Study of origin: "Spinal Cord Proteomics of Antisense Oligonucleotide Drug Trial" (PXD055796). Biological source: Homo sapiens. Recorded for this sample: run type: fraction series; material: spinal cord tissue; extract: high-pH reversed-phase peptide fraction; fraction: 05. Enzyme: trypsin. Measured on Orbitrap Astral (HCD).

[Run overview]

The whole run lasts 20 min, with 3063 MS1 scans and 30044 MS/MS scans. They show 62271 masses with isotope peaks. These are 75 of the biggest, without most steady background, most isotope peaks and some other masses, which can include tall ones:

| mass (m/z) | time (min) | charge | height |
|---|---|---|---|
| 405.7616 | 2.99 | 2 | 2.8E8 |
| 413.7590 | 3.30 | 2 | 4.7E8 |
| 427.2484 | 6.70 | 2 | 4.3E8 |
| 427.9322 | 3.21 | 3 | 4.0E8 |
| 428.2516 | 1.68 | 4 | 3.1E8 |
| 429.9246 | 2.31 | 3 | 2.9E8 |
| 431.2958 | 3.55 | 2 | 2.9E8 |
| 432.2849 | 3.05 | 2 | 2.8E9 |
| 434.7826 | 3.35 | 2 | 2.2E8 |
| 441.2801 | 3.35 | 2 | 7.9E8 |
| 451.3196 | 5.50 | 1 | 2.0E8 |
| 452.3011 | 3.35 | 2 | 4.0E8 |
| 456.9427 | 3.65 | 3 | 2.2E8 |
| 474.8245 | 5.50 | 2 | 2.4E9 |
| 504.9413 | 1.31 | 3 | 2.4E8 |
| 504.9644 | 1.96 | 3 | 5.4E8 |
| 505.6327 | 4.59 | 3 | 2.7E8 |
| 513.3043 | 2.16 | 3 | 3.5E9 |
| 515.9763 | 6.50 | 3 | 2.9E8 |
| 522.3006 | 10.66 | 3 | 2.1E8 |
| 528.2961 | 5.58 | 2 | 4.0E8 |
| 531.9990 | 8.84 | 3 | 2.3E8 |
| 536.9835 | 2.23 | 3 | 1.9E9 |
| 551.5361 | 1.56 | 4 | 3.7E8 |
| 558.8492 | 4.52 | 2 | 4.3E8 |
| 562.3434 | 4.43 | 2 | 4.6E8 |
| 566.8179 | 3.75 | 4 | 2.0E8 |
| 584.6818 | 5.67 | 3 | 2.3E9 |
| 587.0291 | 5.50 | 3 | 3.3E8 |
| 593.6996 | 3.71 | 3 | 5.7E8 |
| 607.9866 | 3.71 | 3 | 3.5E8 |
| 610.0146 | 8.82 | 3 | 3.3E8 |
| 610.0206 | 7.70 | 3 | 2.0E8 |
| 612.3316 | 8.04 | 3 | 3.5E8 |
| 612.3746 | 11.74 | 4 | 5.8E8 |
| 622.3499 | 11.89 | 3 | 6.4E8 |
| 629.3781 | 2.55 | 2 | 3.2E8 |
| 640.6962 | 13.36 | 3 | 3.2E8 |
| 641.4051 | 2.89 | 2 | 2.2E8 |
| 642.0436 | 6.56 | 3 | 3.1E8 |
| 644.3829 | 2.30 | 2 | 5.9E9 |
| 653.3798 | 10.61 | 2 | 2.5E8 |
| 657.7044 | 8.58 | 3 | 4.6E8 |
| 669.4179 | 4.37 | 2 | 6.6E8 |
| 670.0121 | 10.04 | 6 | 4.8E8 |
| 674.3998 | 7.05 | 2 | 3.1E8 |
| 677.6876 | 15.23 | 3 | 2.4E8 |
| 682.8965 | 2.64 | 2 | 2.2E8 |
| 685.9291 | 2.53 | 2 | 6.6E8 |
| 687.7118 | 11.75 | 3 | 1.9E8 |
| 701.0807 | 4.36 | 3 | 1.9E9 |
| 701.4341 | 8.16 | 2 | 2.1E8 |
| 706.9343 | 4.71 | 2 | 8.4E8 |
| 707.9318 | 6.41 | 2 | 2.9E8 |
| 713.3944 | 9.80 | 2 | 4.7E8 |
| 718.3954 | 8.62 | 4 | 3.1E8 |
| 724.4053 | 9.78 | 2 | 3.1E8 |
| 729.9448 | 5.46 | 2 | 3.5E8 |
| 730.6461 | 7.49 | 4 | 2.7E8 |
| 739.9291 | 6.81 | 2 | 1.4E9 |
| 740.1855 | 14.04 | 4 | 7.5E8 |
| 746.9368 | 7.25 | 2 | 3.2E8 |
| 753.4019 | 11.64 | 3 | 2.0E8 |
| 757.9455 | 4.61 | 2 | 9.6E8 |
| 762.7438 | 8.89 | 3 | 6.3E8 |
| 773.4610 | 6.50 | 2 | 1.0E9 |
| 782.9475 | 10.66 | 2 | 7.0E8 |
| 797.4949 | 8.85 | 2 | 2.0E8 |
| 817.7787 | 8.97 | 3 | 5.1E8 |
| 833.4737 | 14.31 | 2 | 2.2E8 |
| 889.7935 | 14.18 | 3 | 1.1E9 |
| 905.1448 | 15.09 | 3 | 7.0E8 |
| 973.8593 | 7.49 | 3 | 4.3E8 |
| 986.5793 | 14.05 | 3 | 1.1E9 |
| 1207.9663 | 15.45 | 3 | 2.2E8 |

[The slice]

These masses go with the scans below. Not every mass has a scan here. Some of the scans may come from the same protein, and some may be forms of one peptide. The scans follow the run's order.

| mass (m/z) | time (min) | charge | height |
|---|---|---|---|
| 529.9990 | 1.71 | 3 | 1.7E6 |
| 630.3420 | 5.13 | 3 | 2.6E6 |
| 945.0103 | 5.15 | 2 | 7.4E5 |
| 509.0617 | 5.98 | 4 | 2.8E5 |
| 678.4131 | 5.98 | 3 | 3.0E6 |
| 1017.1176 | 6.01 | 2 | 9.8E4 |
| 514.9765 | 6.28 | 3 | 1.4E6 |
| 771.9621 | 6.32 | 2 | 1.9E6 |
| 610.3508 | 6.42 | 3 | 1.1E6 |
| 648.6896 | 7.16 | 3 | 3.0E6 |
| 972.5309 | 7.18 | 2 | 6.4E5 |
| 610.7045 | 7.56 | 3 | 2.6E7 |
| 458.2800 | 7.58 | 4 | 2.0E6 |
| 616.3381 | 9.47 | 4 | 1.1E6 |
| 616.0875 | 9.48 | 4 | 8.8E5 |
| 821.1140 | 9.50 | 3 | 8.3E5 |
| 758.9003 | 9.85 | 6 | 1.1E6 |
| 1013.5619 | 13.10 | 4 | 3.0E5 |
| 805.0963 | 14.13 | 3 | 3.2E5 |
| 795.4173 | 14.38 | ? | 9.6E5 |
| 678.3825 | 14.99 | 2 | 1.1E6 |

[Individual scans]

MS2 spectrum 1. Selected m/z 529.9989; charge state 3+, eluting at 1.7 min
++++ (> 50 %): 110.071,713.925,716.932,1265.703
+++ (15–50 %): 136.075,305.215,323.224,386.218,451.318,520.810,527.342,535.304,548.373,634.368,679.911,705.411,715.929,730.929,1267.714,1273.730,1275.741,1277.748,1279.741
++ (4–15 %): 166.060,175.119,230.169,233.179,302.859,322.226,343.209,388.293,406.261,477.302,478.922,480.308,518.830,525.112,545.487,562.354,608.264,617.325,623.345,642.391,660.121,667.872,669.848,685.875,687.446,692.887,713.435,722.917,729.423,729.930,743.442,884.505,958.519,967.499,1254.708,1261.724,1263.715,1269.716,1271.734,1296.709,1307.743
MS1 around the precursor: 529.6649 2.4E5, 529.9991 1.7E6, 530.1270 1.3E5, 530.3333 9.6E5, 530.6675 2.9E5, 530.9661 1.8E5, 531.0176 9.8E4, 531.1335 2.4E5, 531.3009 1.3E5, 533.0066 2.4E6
Candidates: {"(tmtpro)-TEVHIRPK(tmtpro)": 0.99}
From: Cytosol aminopeptidase (LAP3, P28838)
Fragment annotation: 110.07 [H immonium] | 305.22 [whole tag] | 386.22 [b4++] | 406.26 [b1] | 451.32 [y1] | 518.83 [y6-NH3++] | 520.81 [b6++] | 527.34 [y6++] | 535.30 [b2] | 548.37 [y2] | 634.37 [b3] | 687.45 [y3-NH3] | 884.51 [b5]

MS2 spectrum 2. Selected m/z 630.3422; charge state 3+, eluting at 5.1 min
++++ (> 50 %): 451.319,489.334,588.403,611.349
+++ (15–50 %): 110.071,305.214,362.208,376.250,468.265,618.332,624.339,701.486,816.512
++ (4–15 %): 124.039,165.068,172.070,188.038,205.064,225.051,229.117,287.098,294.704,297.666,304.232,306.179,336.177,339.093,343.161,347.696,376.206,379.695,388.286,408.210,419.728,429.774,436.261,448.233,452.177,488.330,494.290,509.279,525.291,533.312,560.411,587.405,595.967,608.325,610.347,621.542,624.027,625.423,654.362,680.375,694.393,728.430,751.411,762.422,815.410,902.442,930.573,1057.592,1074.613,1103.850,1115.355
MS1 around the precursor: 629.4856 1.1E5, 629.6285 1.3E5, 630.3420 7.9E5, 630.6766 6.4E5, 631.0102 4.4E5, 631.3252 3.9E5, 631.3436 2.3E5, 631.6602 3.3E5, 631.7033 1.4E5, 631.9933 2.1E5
Candidates: {"(tmtpro)-ALVIDNGSGM(ox)C(cam)K(tmtpro)": 0.99}
From: Actin, cytoplasmic 2 (ACTG1, P63261)
Fragment annotation: 172.07 [int NG] | 205.06 [int GM(ox)] | 229.12 [int ID] | 287.10 [int DNG] | 297.67 [y2-NH3++] | 305.21 [whole tag] | 306.18 [y2++] | 343.16 [int IDN] | 347.70 [y3-CH4SO++] | 376.21 [y4-CH4SO++] | 376.25 [b1] | 379.70 [y3++] | 408.21 [y4++] | 451.32 [y1] | 489.33 [b2] | 560.41 [a3] | 588.40 [b3] | 611.35 [y2] | 624.34 [prec-H2O+++] | 701.49 [b4] | 751.41 [y4-CH4SO] | 815.41 [y4] | 816.51 [b5] | 902.44 [y5] | 1057.59 [b8-NH3] | 1074.61 [b8]

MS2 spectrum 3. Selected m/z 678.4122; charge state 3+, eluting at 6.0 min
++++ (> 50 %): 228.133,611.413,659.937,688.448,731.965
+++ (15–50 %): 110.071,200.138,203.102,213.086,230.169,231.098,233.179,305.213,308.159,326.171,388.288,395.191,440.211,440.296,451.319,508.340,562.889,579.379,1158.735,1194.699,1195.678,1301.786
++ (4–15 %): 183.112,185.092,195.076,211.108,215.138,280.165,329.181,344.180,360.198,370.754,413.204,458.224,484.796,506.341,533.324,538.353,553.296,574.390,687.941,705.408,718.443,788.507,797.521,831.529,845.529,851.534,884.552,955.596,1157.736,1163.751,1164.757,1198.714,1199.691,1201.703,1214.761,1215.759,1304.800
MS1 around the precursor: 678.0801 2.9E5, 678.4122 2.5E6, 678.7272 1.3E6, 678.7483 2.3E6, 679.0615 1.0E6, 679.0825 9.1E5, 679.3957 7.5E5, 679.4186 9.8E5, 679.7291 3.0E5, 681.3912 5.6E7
Candidates: {"ETLNISGPPLK(tmtpro)AGK(tmtpro)": 0.99}
From: Cytosol aminopeptidase (LAP3, P28838)
Fragment annotation: 200.14 [int LN-CO] | 203.10 [a2] | 213.09 [b2-H2O] | 215.14 [int TL] | 228.13 [int LN] | 231.10 [b2] | 305.21 [whole tag] | 326.17 [b3-H2O] | 329.18 [int TLN] | 344.18 [b3] | 440.21 [b4-H2O] | 451.32 [y1] | 458.22 [b4] | 506.34 [y4++] | 508.34 [y2] | 553.30 [b5-H2O] | 562.89 [y5++] | 579.38 [y3] | 611.41 [y6++] | 659.94 [y7++] | 688.45 [y8++] | 731.97 [y9++] | 788.51 [y10++] | 845.53 [y11++]

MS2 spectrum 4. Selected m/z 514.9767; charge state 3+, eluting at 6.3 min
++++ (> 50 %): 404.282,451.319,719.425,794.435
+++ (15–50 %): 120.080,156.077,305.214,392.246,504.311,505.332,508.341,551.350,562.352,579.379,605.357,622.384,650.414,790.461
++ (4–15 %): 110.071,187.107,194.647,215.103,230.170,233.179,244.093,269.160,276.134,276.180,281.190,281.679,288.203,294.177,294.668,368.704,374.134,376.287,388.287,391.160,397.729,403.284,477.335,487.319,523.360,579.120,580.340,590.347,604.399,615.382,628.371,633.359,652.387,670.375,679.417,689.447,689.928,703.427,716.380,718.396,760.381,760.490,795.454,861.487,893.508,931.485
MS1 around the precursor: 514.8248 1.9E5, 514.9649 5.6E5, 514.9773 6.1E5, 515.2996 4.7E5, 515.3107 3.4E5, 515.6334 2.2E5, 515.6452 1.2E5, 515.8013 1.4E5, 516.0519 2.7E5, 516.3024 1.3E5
Candidates: {"(tmtpro)-VFQDVAQK(tmtpro)": 0.99}
From: Arf-GAP with GTPase, ANK repeat and PH domain-containing protein 1 (AGAP1, Q9UPQ3) (or a close relative)
Fragment annotation: 120.08 [F immonium] | 281.68 [y2-NH3++] | 305.21 [whole tag] | 376.29 [a1] | 391.16 [int FQD] | 404.28 [b1] | 451.32 [y1] | 523.36 [a2] | 551.35 [b2] | 562.35 [y2-NH3] | 579.38 [y2] | 650.41 [y3] | 794.44 [b4] | 893.51 [b5]

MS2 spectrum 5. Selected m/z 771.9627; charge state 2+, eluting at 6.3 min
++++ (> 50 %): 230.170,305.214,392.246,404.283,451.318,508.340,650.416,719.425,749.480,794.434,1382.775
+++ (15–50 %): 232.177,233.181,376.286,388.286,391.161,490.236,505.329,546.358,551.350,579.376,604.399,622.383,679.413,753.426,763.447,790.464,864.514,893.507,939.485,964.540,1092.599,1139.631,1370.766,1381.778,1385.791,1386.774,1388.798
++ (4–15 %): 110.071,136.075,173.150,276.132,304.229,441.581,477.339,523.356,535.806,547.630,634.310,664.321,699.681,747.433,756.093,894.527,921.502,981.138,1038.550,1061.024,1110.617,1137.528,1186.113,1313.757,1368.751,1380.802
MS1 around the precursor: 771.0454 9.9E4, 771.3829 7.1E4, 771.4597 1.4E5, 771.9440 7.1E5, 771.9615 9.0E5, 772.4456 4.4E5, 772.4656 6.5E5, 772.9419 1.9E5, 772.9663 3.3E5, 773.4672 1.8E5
The same neutral mass as scan 4, at another charge and at about the same time. Recurring here: scan 4's b1, b2, b4, b5, y1, y2 and y3.
Candidates: {"(tmtpro)-VFQDVAQK(tmtpro)": 0.99}
From: Arf-GAP with GTPase, ANK repeat and PH domain-containing protein 1 (AGAP1, Q9UPQ3) (or a close relative)
Fragment annotation: 305.21 [whole tag] | 376.29 [a1] | 391.16 [int FQD] | 404.28 [b1] | 451.32 [y1] | 523.36 [a2] | 551.35 [b2] | 579.38 [y2] | 650.42 [y3] | 679.41 [b3] | 749.48 [y4] | 763.45 [prec-NH3++] | 794.43 [b4] | 864.51 [y5] | 893.51 [b5] | 964.54 [b6] | 1092.60 [b7] | 1139.63 [y7]

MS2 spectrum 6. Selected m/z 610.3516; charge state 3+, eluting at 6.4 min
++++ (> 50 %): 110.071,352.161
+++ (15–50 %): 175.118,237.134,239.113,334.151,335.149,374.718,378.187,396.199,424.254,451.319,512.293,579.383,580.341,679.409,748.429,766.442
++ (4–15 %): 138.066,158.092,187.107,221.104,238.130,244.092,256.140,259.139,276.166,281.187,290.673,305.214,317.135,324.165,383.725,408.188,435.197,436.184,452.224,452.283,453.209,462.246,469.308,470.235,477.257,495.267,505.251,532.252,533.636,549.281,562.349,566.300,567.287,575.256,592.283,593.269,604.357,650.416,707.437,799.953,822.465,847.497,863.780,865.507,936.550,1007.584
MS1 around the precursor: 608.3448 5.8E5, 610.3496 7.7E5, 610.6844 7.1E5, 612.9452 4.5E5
Candidates: {"(tmtpro)-FQVSVAADGAQK(tmtpro)": 0.99}
From: Serine/threonine-protein kinase WNK1 (WNK1, Q9H4A3)
Fragment annotation: 244.09 [int ADG] | 305.21 [whole tag] | 451.32 [y1] | 452.28 [b1] | 562.35 [y2-NH3] | 579.38 [y2] | 580.34 [b2] | 650.42 [y3] | 679.41 [b3] | 707.44 [y4] | 748.43 [b4-H2O] | 766.44 [b4] | 822.47 [y5] | 847.50 [b5-H2O] | 865.51 [b5] | 936.55 [b6] | 1007.58 [b7]

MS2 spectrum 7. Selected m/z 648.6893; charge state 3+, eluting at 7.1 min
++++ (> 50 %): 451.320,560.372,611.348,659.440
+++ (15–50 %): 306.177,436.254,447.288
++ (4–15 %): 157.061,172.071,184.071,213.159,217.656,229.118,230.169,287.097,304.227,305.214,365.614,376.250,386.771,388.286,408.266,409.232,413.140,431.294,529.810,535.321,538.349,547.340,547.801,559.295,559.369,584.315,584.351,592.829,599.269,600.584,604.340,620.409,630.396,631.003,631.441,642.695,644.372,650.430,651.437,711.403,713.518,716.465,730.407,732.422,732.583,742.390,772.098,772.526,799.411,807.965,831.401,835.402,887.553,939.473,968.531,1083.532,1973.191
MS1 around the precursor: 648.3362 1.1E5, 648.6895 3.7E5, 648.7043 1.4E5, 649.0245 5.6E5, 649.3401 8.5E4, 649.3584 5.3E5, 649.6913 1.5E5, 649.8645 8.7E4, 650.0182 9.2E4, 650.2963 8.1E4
Against scan 2, this peptide measures about 55.04 Da heavier. Recurring here: scan 2's b1, y1, y2 and y2++.
Candidates: {"(tmtpro)-AALVIDNGSGMC(cam)K(tmtpro)": 0.99}
From: Actin, cytoplasmic 2 (ACTG1, P63261)
Fragment annotation: 172.07 [int NG] | 213.16 [int LV] | 229.12 [int ID] | 287.10 [int DNG] | 305.21 [whole tag] | 306.18 [y2++] | 376.25 [b1] | 447.29 [b2] | 451.32 [y1] | 560.37 [b3] | 611.35 [y2] | 631.44 [a4] | 659.44 [b4] | 742.39 [y3] | 772.53 [b5] | 799.41 [y4] | 887.55 [b6]

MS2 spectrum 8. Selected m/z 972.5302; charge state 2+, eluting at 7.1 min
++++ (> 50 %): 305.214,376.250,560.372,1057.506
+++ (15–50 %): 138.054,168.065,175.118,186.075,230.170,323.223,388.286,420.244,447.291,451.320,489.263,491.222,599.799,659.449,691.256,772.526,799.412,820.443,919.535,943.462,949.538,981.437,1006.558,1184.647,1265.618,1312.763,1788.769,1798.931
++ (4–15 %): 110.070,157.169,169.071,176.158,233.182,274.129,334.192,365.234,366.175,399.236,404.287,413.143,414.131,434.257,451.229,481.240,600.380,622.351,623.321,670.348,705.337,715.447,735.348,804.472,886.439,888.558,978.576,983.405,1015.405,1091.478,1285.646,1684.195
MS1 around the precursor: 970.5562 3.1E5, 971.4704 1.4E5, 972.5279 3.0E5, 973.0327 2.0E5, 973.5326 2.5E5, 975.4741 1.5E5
The same neutral mass as scan 7, in a different charge state and at about the same time. The peaks in common include scan 7's b1, b2, b3, b4, b5, y1 and y4.
Candidates: {"(tmtpro)-AALVIDNGSGMC(cam)K(tmtpro)": 0.99}
From: Actin, cytoplasmic 2 (ACTG1, P63261)
Fragment annotation: 305.21 [whole tag] | 376.25 [b1] | 447.29 [b2] | 451.32 [y1] | 560.37 [b3] | 659.45 [b4] | 772.53 [b5] | 799.41 [y4] | 886.44 [y5] | 943.46 [y6] | 1057.51 [y7] | 1184.65 [b10-H2O]

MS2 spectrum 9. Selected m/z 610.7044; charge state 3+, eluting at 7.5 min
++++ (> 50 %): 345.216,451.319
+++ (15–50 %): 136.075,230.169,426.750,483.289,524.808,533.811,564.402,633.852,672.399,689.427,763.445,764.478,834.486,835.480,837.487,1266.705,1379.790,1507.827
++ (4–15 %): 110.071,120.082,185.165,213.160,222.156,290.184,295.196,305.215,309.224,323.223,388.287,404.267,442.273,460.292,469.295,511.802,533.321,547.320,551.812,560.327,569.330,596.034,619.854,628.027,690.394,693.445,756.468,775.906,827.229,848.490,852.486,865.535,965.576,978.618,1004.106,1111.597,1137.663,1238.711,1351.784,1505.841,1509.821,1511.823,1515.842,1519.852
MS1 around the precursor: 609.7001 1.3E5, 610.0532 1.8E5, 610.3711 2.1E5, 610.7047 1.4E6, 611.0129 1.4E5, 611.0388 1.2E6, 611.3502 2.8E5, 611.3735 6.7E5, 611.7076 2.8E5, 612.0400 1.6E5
Candidates: {"(tmtpro)-RLDYITAEIK(tmtpro)": 0.99}
From: Prefoldin subunit 6 (PFDN6, O15212)
Fragment annotation: 136.08 [Y immonium] | 305.22 [whole tag] | 345.22 [b3++] | 426.75 [b4++] | 451.32 [y1] | 483.29 [b5++] | 524.81 [b6-H2O++] | 533.81 [b6++] | 560.33 [b7-H2O++] | 564.40 [y2] | 569.33 [b7++] | 619.85 [y8-H2O++] | 633.85 [b8++] | 672.40 [b3-NH3] | 689.43 [b3] | 690.39 [b9++] | 693.45 [y3] | 764.48 [y4] | 834.49 [b4-H2O] | 848.49 [y5-NH3] | 852.49 [b4] | 865.54 [y5] | 965.58 [b5] | 978.62 [y6] | 1137.66 [b7] | 1238.71 [y8-H2O] | 1266.71 [b8] | 1351.78 [y9-H2O] | 1379.79 [b9]

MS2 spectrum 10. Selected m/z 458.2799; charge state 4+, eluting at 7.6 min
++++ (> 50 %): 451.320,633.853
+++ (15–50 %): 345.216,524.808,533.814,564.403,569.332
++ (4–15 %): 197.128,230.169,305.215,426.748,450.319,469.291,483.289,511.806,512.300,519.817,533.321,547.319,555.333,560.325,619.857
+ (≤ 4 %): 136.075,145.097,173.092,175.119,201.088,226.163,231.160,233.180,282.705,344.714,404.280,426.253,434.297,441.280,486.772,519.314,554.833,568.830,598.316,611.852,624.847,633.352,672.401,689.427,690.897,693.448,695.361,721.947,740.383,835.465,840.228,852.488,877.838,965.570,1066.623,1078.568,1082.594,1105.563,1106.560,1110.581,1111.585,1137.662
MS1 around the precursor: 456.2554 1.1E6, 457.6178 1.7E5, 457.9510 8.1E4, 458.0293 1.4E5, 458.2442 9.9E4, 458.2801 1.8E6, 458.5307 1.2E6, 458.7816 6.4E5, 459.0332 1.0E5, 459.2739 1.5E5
The same neutral mass as scan 9, in a different charge state and at about the same time. Recurring here: scan 9's b5++, b6++, b7, b7++, b8++, y1, y2 and y3.
Candidates: {"(tmtpro)-RLDYITAEIK(tmtpro)": 0.99}
From: Prefoldin subunit 6 (PFDN6, O15212)
Fragment annotation: 136.08 [Y immonium] | 145.10 [int TA-CO] | 173.09 [int TA] | 201.09 [int AE] | 226.16 [y1++] | 231.16 [b1++] | 282.71 [y2++] | 305.22 [whole tag] | 345.22 [b3++] | 426.75 [b4++] | 434.30 [y1-NH3] | 451.32 [y1] | 483.29 [b5++] | 524.81 [b6-H2O++] | 533.81 [b6++] | 560.33 [b7-H2O++] | 564.40 [y2] | 569.33 [b7++] | 619.86 [y8-H2O++] | 624.85 [b8-H2O++] | 633.85 [b8++] | 672.40 [b3-NH3] | 689.43 [b3] | 693.45 [y3] | 835.47 [b4-NH3] | 852.49 [b4] | 965.57 [b5] | 1066.62 [b6] | 1137.66 [b7]

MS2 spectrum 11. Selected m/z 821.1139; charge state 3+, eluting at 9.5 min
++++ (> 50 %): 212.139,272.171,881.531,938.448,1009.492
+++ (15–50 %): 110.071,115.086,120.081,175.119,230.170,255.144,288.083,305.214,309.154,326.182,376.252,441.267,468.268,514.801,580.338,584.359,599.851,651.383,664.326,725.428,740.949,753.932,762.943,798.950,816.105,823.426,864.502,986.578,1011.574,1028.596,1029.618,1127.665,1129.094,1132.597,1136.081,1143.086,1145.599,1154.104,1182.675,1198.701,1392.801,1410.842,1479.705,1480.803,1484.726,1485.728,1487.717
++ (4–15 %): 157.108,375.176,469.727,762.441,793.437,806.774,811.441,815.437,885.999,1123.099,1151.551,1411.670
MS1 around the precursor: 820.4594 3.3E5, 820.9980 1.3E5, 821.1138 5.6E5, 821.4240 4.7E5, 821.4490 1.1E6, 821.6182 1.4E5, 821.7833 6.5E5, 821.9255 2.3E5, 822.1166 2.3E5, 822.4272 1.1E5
Candidates: {"(tmtpro)-AGFAGDDAPRAVFPSIVGRPR with an M+1 precursor": 0.90}
From: Actin, cytoplasmic 2 (ACTG1, P63261) (or a close relative)
Fragment annotation: 120.08 [F immonium] | 157.11 [y1-H2O] | 175.12 [y1] | 255.14 [y2-NH3] | 272.17 [y2] | 288.08 [int GDD] | 305.21 [whole tag] | 376.25 [b1] | 441.27 [y8++] | 468.27 [y4-NH3] | 514.80 [y9++] | 580.34 [b3] | 584.36 [y5] | 599.85 [y11++] | 651.38 [b4] | 823.43 [b6] | 864.50 [y8-NH3] | 881.53 [y8] | 938.45 [b7] | 1009.49 [b8] | 1011.57 [y9-NH3] | 1028.60 [y9] | 1127.67 [y10] | 1198.70 [y11]

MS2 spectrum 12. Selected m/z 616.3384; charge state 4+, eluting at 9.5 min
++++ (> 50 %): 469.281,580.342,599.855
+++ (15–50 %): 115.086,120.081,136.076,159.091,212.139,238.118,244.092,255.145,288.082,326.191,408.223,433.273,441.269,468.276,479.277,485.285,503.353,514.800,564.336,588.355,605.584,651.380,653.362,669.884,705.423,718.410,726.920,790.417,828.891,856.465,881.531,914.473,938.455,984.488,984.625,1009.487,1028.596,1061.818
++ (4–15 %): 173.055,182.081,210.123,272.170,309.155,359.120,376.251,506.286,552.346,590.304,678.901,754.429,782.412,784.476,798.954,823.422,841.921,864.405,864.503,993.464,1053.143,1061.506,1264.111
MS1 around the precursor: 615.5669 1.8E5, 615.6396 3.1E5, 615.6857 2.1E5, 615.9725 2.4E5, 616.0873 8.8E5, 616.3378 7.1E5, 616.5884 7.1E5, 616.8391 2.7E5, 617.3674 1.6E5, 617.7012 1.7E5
Candidates: {"(tmtpro)-AGFAGDDAPRAVFPSIVGRPR with an M+2 precursor": 0.90}
From: Actin, cytoplasmic 2 (ACTG1, P63261) (or a close relative)
Fragment annotation: 120.08 [F immonium] | 173.06 [int GD] | 244.09 [int AGD] | 255.15 [y2-NH3] | 272.17 [y2] | 288.08 [int GDD] | 359.12 [int AGDD] | 376.25 [b1] | 433.27 [b2] | 441.27 [y8++] | 506.29 [y9-NH3++] | 514.80 [y9++] | 552.35 [a3] | 564.34 [y10++] | 580.34 [b3] | 599.86 [y11++] | 651.38 [b4] | 784.48 [y7] | 790.42 [b13++] | 823.42 [b6] | 864.50 [y8-NH3] | 881.53 [y8] | 938.46 [b7] | 1009.49 [b8] | 1028.60 [y9]

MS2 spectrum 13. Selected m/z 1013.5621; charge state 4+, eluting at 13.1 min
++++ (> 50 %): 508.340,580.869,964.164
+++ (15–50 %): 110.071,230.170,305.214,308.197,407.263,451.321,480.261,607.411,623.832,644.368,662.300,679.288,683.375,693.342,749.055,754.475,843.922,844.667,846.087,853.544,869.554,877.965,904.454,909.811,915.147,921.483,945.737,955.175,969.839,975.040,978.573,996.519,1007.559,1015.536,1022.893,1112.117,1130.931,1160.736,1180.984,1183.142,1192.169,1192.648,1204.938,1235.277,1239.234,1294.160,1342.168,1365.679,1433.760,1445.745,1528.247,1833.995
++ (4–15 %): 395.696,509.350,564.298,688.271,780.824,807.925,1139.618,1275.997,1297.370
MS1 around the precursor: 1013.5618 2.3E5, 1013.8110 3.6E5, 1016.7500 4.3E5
Candidates: {"(tmtpro)-GSDEPPVFLEIHYK(tmtpro)GSPNANEPPLVFVGK(tmtpro) with an M+1 precursor": 0.90}
From: Cytosol aminopeptidase (LAP3, P28838)
Fragment annotation: 110.07 [H immonium] | 305.21 [whole tag] | 308.20 [int PPL] | 407.26 [int PPLV] | 451.32 [y1] | 508.34 [y2] | 564.30 [b3] | 580.87 [y8++] | 607.41 [y3] | 683.38 [int PPVFLE] | 693.34 [b4] | 754.48 [y4] | 853.54 [y5] | 964.16 [b21+++] | 996.52 [b22+++] | 1139.62 [b15++] | 1160.74 [y8] | 1183.14 [b16++] | 1445.75 [b21++]

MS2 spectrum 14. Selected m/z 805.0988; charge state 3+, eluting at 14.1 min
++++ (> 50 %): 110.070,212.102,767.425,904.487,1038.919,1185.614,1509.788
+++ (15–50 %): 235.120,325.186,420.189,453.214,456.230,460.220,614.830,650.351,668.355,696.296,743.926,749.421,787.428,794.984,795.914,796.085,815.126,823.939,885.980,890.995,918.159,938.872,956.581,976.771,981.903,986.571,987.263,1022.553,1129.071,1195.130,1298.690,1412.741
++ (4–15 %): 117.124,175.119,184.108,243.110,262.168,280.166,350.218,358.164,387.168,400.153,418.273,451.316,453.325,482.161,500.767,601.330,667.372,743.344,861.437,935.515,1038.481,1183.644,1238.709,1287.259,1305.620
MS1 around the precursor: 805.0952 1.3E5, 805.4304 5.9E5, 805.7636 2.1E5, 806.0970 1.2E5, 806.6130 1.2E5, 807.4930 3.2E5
Candidates: {"(tmtpro)-FESVHPNIYSIYELLER": 0.99}
From: Arf-GAP with GTPase, ANK repeat and PH domain-containing protein 1 (AGAP1, Q9UPQ3)
Fragment annotation: 110.07 [H immonium] | 175.12 [y1] | 184.11 [int PN-CO] | 212.10 [int PN] | 235.12 [int HP] | 325.19 [int PNI] | 614.83 [b8++] | 650.35 [b3-H2O] | 668.36 [b3] | 749.42 [b4-H2O] | 767.43 [b4] | 787.43 [b11-H2O++] | 823.94 [y13++] | 904.49 [b5] | 935.52 [y7] | 1022.55 [y8] | 1185.61 [y9] | 1298.69 [y10] | 1412.74 [y11] | 1509.79 [y12]

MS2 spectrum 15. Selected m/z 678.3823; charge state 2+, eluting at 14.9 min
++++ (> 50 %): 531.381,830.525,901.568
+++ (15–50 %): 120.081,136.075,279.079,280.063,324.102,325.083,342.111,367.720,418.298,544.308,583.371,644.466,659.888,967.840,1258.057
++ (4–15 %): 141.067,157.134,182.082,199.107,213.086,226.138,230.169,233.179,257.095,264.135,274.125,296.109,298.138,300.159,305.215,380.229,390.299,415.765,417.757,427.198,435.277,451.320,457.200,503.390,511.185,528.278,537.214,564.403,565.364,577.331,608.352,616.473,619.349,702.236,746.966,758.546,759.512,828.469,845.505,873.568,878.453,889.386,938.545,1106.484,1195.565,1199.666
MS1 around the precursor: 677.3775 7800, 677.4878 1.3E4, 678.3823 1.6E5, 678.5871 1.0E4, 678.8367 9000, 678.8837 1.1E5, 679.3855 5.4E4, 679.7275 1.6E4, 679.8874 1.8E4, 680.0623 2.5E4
Candidates: {"(tmtpro)-LILADALC(cam)Y": 0.99}
From: Cytosol aminopeptidase (LAP3, P28838)
Fragment annotation: 136.08 [Y immonium] | 182.08 [y1] | 305.22 [whole tag] | 324.10 [y2-H2O] | 342.11 [y2] | 390.30 [a1] | 418.30 [b1] | 503.39 [a2] | 531.38 [b2] | 616.47 [a3] | 644.47 [b3] | 830.53 [b5] | 873.57 [a6] | 901.57 [b6]

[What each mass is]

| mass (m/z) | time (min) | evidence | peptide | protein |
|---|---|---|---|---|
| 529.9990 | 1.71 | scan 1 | (tmtpro)-TEVHIRPK(tmtpro) | LAP3 |
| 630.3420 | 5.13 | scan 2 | (tmtpro)-ALVIDNGSGM(ox)C(cam)K(tmtpro) | ACTG1 |
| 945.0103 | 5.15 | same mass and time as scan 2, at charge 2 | (tmtpro)-ALVIDNGSGM(ox)C(cam)K(tmtpro) | ACTG1 |
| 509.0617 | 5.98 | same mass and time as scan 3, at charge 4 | ETLNISGPPLK(tmtpro)AGK(tmtpro) | LAP3 |
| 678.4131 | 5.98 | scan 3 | ETLNISGPPLK(tmtpro)AGK(tmtpro) | LAP3 |
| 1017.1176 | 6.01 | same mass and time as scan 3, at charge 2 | ETLNISGPPLK(tmtpro)AGK(tmtpro) | LAP3 |
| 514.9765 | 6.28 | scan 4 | (tmtpro)-VFQDVAQK(tmtpro) | AGAP1 (or a close relative) |
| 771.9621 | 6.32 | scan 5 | (tmtpro)-VFQDVAQK(tmtpro) | AGAP1 (or a close relative) |
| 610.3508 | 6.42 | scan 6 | (tmtpro)-FQVSVAADGAQK(tmtpro) | WNK1 |
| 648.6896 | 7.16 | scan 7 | (tmtpro)-AALVIDNGSGMC(cam)K(tmtpro) | ACTG1 |
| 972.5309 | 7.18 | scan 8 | (tmtpro)-AALVIDNGSGMC(cam)K(tmtpro) | ACTG1 |
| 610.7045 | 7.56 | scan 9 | (tmtpro)-RLDYITAEIK(tmtpro) | PFDN6 |
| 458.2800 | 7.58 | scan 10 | (tmtpro)-RLDYITAEIK(tmtpro) | PFDN6 |
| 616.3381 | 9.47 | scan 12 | (tmtpro)-AGFAGDDAPRAVFPSIVGRPR with an M+2 precursor | ACTG1 (or a close relative) |
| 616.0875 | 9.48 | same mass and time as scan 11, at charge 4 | (tmtpro)-AGFAGDDAPRAVFPSIVGRPR with an M+1 precursor | ACTG1 (or a close relative) |
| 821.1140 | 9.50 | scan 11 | (tmtpro)-AGFAGDDAPRAVFPSIVGRPR with an M+1 precursor | ACTG1 (or a close relative) |
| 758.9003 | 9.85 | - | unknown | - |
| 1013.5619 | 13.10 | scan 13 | (tmtpro)-GSDEPPVFLEIHYK(tmtpro)GSPNANEPPLVFVGK(tmtpro) with an M+1 precursor | LAP3 |
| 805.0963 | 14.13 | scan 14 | (tmtpro)-FESVHPNIYSIYELLER | AGAP1 |
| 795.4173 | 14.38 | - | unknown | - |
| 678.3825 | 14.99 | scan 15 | (tmtpro)-LILADALC(cam)Y | LAP3 |

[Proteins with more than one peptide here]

- Scans 1, 3, 13 and 15: 4 peptides of Cytosol aminopeptidase (LAP3, P28838). These scans cover residues 69-82, 230-237, 254-282 and 369-377 of its 519 residues.
- Scans 2, 7, 8, 11 and 12: 3 peptides of Actin, cytoplasmic 2 (ACTG1, P63261). These scans cover residues 6-39 of its 375 residues. 1 of the peptides could also come from a close relative.
- Scans 4, 5 and 14: 2 peptides of Arf-GAP with GTPase, ANK repeat and PH domain-containing protein 1 (AGAP1, Q9UPQ3). These scans cover residues 20-36 and 221-228 of its 857 residues. 1 of the peptides could also come from a close relative.